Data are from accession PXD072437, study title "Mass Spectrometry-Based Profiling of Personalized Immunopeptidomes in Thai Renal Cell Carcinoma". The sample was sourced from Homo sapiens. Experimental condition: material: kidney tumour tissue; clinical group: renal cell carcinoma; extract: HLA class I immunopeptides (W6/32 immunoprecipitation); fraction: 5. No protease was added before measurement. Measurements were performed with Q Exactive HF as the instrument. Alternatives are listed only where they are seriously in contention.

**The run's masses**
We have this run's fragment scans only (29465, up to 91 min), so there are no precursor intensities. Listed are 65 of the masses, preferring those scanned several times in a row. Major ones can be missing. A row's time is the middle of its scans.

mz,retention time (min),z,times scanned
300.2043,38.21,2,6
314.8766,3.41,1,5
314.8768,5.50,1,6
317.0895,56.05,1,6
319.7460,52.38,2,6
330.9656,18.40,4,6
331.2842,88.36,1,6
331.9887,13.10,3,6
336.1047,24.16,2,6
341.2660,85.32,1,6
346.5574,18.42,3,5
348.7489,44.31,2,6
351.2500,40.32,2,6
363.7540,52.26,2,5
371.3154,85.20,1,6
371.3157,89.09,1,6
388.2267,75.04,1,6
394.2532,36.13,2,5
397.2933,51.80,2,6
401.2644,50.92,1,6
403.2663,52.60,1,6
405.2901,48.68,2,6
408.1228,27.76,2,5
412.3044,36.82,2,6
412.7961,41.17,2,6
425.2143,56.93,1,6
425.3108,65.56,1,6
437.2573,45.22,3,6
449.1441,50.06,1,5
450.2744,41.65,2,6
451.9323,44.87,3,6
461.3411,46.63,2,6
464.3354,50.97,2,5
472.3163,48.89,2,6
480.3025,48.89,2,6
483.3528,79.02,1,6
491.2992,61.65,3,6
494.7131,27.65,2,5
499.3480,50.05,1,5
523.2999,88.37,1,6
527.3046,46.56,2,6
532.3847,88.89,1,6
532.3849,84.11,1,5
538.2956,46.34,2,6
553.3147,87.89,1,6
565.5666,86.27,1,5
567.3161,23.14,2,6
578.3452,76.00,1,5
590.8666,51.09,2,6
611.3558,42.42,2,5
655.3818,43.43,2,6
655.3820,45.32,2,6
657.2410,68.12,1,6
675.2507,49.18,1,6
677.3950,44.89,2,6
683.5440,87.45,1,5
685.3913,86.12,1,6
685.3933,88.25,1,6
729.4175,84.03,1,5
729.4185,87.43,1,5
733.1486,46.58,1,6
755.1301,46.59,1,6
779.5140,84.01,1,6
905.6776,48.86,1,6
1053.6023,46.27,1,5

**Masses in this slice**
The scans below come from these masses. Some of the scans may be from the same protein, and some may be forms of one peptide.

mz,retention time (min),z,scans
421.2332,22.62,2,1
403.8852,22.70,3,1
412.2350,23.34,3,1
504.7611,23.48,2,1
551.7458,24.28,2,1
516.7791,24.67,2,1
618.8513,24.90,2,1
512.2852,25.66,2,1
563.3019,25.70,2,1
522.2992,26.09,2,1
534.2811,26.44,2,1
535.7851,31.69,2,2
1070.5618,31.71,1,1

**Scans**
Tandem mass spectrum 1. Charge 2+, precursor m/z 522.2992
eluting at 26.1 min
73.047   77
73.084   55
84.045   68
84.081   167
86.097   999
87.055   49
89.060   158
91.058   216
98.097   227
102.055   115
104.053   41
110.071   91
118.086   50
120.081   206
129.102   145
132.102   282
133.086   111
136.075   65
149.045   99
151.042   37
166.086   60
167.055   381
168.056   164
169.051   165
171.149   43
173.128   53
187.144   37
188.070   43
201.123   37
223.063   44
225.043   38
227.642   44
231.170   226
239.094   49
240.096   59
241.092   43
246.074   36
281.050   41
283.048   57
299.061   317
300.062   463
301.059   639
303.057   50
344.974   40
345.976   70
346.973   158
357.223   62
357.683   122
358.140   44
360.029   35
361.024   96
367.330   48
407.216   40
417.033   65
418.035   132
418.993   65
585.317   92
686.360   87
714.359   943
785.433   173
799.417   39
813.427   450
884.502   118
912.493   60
Plausible peptides:
1. TRVPMEVVL [0.99]
Marked peaks:
imm. L/I 86.097
b6 714.359
b7 813.427
y1 132.102
y2 231.170
a7 785.433
b6^2 357.683
a8 884.502
imm. E 102.055
b5 585.317
a6 686.360
imm. E-18 84.045
b3 357.223
b8 912.493
b4^2 227.642
internal PME 358.140
imm. M 104.053
b7^2 407.216

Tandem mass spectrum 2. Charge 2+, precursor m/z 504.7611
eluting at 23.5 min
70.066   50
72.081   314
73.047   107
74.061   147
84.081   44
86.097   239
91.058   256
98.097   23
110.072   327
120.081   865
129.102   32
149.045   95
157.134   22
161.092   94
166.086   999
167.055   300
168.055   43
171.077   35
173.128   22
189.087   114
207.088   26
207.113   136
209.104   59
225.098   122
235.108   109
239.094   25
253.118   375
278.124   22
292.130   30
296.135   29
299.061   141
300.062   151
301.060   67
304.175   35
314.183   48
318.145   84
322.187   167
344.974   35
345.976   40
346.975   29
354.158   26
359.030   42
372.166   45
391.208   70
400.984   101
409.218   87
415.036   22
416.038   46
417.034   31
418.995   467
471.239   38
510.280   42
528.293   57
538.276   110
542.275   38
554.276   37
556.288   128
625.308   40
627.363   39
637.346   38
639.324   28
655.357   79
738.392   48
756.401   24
Plausible peptides:
1. LAHSFVTSF [0.95]
Marked peaks:
y1 166.086
imm. F 120.081
y2 253.118
imm. H 110.072
imm. V 72.081
imm. L/I 86.097
b3 322.187
imm. T 74.061
b5 556.288
internal HS 225.098
internal TS 189.087
b5-18 538.276
y2-18 235.108
internal TS-28 161.092
b4 409.218
b6 655.357
b4-18 391.208
internal AH 209.104
a5 528.293
b7-18 738.392
internal HSF 372.166
a6 627.363
b6-18 637.346
b3-18 304.175
internal TS-18 171.077
internal AHS 296.135
internal HSF-18 354.158
internal HS-18 207.088
b7 756.401
internal AHS-18 278.124
a2 157.134

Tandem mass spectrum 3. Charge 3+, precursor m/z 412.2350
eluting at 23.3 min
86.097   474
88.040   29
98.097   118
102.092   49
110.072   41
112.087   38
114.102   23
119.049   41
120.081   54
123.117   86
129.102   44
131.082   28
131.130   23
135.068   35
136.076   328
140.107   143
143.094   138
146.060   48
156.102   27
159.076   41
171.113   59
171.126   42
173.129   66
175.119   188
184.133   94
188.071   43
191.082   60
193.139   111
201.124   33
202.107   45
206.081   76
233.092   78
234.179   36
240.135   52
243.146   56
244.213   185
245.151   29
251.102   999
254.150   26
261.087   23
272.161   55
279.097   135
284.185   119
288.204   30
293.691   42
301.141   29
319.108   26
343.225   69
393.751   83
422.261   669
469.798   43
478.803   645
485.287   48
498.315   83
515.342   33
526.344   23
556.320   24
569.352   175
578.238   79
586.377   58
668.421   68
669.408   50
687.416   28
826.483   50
Plausible peptides:
1. DYLGTVAARLR [0.99]
Marked peaks:
a2 251.102
y8^2 422.261
y9^2 478.803
imm. L/I 86.097
imm. Y 136.076
y1 175.119
y5-17 569.352
b2 279.097
y4-17 498.315
y7^2 393.751
y6^2 343.225
y6-17 668.421
internal TV-28 173.129
internal LG 171.113
y5 586.377
internal LGT 272.161
y8-17 826.483
y9-18^2 469.798
y5^2 293.691
internal GT 159.076
imm. R-17 112.087
y4 515.342
internal TV 201.124
y2 288.204
a1 88.040
internal GT-28 131.082
internal LGT-18 254.150
b2-18 261.087

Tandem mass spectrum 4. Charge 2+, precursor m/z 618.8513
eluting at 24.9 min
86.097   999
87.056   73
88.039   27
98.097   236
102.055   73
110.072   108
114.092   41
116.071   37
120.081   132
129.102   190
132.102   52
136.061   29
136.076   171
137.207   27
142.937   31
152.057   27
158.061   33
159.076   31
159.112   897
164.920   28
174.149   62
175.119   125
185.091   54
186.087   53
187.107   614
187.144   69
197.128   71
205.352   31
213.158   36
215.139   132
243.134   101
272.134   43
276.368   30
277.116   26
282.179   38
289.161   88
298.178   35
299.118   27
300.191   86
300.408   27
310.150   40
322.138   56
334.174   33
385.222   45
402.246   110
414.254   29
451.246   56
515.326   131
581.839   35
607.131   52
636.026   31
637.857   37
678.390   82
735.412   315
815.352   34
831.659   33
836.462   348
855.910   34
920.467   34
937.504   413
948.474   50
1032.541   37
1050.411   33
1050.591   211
Plausible peptides:
1. SVLTTGYLLNR [0.99]
Marked peaks:
imm. L/I 86.097
a2 159.112
b2 187.107
y8 937.504
y7 836.462
y6 735.412
y9 1050.591
imm. Y 136.076
internal LT 215.139
y4 515.326
y1 175.119
y3 402.246
y2 289.161
b3 300.191
y5 678.390
imm. N 87.056
internal LT-18 197.128
internal LT-28 187.144
internal TGY 322.138
y3-17 385.222
y2-17 272.134
b3-18 282.179
internal VL 213.158
internal GYL 334.174
internal TG 159.076

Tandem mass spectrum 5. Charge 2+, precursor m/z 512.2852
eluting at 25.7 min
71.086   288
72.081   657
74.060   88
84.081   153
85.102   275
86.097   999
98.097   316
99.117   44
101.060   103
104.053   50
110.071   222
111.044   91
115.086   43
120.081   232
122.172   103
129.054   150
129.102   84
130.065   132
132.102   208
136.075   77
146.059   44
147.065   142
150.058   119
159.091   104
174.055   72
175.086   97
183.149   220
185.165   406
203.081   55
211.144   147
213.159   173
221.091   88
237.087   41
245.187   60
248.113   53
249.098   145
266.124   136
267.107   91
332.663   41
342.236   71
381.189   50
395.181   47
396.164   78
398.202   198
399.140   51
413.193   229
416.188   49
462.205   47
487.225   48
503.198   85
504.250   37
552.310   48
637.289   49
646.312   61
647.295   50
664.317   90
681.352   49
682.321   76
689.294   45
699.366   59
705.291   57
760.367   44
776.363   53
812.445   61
Plausible peptides:
1. QHFPATPLL [0.98]
Marked peaks:
imm. L/I 86.097
imm. F 120.081
b3 413.193
imm. H 110.071
y1 132.102
b2-17 249.098
b2 266.124
b6-18 664.317
imm. T 74.060
b3-17 396.164
b6 682.321
y3 342.236
y2 245.187
b2-18 248.113
b7-18^2 381.189
b3-18 395.181
b6-18^2 332.663

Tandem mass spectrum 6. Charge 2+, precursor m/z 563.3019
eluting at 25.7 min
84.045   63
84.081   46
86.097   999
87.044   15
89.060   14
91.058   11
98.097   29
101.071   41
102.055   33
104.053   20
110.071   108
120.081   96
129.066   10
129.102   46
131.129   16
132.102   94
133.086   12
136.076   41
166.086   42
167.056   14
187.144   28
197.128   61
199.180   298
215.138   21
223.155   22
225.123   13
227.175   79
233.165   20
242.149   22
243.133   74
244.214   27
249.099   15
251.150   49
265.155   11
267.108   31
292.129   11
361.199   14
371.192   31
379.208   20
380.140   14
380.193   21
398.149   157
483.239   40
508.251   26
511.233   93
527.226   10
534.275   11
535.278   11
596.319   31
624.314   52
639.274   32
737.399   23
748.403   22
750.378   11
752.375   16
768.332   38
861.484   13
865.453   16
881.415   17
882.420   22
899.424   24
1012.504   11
Plausible peptides:
1. LLMEHIQEI [0.95]
Marked peaks:
imm. L/I 86.097
a2 199.180
internal MEH 398.149
imm. H 110.071
y1 132.102
internal LMEH 511.233
b2 227.175
y2-18 243.133
imm. E-18 84.045
b5 624.314
internal HI 251.150
imm. Q 101.071
imm. E 102.055
y3-18 371.192
internal EH 267.108
a5 596.319
internal EHIQ 508.251
y7 899.424
b6 737.399
internal IQ 242.149
internal HI-28 223.155
internal EHI 380.193
internal HIQ 379.208
imm. M 104.053
y7-18 881.415
b7 865.453
internal EH-18 249.099
internal MEH-18 380.140
y8 1012.504
y6-18 750.378

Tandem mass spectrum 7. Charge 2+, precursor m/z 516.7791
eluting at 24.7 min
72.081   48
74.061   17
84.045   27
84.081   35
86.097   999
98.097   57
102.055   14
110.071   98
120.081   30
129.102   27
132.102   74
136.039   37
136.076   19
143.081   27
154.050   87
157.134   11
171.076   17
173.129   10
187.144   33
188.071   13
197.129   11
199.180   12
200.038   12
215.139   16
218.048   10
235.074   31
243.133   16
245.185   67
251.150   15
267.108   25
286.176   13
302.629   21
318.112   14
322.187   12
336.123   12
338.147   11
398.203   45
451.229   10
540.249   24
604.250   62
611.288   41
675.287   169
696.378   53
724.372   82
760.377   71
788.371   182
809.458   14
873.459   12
Plausible peptides:
1. NRM(ox)ADAIIL [0.95]
Marked peaks:
imm. L/I 86.097
b7 788.371
b6 675.287
b7-64 724.372
y1 132.102
a7 760.377
y2 245.185
b5 604.250
b6-64 611.288
b5-64 540.249
b5^2 302.629
b6^2 338.147
b8^2 451.229

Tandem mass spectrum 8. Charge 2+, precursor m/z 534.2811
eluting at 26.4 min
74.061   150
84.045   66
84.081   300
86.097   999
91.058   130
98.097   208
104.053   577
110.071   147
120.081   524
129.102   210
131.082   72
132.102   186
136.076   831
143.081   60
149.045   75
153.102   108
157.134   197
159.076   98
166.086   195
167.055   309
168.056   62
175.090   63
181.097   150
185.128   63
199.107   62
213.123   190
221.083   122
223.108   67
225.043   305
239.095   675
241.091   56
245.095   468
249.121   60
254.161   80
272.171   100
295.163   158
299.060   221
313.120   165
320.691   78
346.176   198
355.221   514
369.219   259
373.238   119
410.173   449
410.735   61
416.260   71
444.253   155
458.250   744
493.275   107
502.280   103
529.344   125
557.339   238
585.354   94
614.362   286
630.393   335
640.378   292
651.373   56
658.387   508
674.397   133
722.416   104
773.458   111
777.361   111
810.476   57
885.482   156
Plausible peptides:
1. RSTVLTPM(ox)F [0.90]
Marked peaks:
imm. L/I 86.097
imm. M 104.053
imm. F 120.081
b6 658.387
y3 410.173
a6 630.393
b6-18 640.378
b7-18^2 369.219
b5 557.339
y3-64 346.176
y1 166.086
y2 313.120
b4 444.253
imm. T 74.061
a5 529.344
parent-64^2 502.280
b6-18^2 320.691
a4 416.260
y2-64 249.121

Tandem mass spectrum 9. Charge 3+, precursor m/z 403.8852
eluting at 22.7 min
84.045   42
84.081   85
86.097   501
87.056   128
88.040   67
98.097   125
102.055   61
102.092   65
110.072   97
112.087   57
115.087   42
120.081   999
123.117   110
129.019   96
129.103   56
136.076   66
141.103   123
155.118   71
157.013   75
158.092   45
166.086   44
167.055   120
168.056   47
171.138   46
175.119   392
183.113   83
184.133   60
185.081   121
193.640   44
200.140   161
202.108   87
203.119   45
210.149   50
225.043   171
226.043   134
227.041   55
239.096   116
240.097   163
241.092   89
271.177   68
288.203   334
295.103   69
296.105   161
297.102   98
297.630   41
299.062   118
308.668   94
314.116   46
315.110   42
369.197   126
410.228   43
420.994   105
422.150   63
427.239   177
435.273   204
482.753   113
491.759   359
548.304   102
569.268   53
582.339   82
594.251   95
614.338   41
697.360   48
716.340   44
Plausible peptides:
1. NLERDFFLR [0.99]
Marked peaks:
imm. F 120.081
imm. L/I 86.097
y1 175.119
y7^2 491.759
y2 288.203
y3 435.273
y6^2 427.239
a2 200.140
a1 87.056
y7-18^2 482.753
y8^2 548.304
y4 582.339
y2-17 271.177
imm. D 88.040
imm. E 102.055
imm. R-17 112.087
y5 697.360
y1-17 158.092
imm. E-18 84.045

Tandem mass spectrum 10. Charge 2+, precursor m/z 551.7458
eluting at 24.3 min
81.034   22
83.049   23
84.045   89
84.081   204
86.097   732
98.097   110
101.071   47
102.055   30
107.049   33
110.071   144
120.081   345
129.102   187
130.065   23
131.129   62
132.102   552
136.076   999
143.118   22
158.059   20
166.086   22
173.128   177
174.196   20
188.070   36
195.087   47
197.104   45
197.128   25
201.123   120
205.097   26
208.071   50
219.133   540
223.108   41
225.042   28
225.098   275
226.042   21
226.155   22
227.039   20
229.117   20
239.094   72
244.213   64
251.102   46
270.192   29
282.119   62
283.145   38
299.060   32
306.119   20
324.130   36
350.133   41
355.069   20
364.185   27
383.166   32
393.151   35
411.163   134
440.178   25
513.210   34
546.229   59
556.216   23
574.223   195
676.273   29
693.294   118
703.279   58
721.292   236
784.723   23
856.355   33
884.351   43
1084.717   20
Plausible peptides:
1. SHGEYFYSL [0.99]
Marked peaks:
imm. Y 136.076
imm. L/I 86.097
y1 132.102
y2 219.133
imm. F 120.081
b2 225.098
b6 721.292
b5 574.223
imm. H 110.071
b4 411.163
y2-18 201.123
a6 693.294
imm. E-18 84.045
b3 282.119
a5 546.229
b6-18 703.279
internal HG 195.087
internal YS 251.102
a2 197.104
b7 884.351
internal GEY 350.133
internal YS-28 223.108
internal HGE 324.130
b4-18 393.151
a7 856.355
a4 383.166
imm. E 102.055
y3-18 364.185
internal EYF 440.178
b5-18 556.216
internal HGE-18 306.119

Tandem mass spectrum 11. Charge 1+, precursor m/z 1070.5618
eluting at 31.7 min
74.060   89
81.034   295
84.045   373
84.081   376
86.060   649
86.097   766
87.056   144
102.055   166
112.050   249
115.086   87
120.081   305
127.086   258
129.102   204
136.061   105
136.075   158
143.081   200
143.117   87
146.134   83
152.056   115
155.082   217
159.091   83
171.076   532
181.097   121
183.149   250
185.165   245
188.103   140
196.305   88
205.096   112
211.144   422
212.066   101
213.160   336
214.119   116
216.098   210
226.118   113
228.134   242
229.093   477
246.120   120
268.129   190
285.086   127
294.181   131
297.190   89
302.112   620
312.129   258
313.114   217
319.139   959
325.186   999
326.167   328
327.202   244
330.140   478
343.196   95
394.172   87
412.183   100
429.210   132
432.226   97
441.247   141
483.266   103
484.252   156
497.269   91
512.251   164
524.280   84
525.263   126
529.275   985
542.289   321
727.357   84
Plausible peptides:
1. LVNNTPLNW [0.99]
Marked peaks:
internal PLN 325.186
y4 529.275
y2 319.139
imm. L/I 86.097
internal NNT 330.140
b2 213.160
b5 542.289
internal NNT-18 312.129
a2 185.165
b3 327.202
y4-17 512.251
imm. N 87.056
b4 441.247
internal VNNT 429.210
b5-17 525.263
y1 205.096
y3 432.226
imm. T 74.060
b5-18 524.280
imm. W 159.091

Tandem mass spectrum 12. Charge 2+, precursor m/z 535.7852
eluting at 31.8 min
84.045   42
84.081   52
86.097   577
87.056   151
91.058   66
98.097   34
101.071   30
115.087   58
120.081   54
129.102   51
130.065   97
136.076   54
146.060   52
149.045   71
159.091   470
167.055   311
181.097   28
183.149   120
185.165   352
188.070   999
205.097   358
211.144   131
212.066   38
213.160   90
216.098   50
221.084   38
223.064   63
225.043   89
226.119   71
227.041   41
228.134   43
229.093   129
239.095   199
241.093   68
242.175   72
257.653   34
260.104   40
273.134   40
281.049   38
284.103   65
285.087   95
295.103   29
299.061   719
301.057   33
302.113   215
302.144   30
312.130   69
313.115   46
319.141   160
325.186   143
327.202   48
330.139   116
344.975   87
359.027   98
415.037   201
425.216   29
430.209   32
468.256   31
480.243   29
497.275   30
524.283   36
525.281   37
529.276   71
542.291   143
Same neutral mass as scan 11, at another charge and at about the same time. The peaks in common include that scan's b2, b3, b5, y1, y2 and y4.
Plausible peptides:
1. LVNNTPLNW [0.98]
Marked peaks:
imm. L/I 86.097
imm. W 159.091
y1 205.097
a2 185.165
y2-17 302.113
y2 319.141
imm. N 87.056
internal PLN 325.186
b5 542.291
internal NNT 330.139
b2 213.160
y4 529.276
internal NNT-18 312.130
b3 327.202
b5-18 524.283

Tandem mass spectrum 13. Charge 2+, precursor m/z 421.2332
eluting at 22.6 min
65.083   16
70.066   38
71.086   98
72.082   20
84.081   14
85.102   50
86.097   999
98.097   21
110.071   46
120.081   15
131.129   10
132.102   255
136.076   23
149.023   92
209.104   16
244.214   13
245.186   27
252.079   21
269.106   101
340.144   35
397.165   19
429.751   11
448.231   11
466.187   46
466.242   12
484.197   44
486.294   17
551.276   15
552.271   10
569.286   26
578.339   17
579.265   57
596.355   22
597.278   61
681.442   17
Plausible peptides:
1. MHAGSLLL [0.95]
Marked peaks:
imm. L/I 86.097
y1 132.102
b2 269.106
b6 597.278
b6-18 579.265
b5-18 466.187
imm. H 110.071
b5 484.197
b3 340.144
y2 245.186
a6 569.286
b4 397.165
internal HA 209.104

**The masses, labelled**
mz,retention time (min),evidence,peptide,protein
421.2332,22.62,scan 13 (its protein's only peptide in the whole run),MHAGSLLL,RANBP2 (or a close relative) (rests on one peptide)
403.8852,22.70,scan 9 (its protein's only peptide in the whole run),NLERDFFLR,LARP1 (or a close relative) (rests on one peptide)
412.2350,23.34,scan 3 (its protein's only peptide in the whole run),DYLGTVAARLR,NIPBL (rests on one peptide)
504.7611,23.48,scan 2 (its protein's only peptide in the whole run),LAHSFVTSF,NAPRT (rests on one peptide)
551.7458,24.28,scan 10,SHGEYFYSL,PRKDC
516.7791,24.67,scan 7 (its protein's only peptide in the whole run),NRM(ox)ADAIIL,SEC31A (rests on one peptide)
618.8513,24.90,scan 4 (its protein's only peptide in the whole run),SVLTTGYLLNR,CKMT2 (rests on one peptide)
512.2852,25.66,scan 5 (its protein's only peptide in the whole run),QHFPATPLL,ACLY (rests on one peptide)
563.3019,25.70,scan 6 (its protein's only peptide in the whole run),LLMEHIQEI,CDK5RAP2 (rests on one peptide)
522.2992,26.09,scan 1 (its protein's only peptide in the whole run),TRVPMEVVL,PIM1 (rests on one peptide)
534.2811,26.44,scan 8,RSTVLTPM(ox)F,PRKDC
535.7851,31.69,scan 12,LVNNTPLNW,PLIN2
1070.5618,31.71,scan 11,LVNNTPLNW,PLIN2

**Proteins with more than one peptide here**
- Scans 8 and 10: 2 peptides of DNA-dependent protein kinase catalytic subunit (PRKDC, P78527). These scans cover residues 1554-1562 and 2598-2606 of its 4128 residues.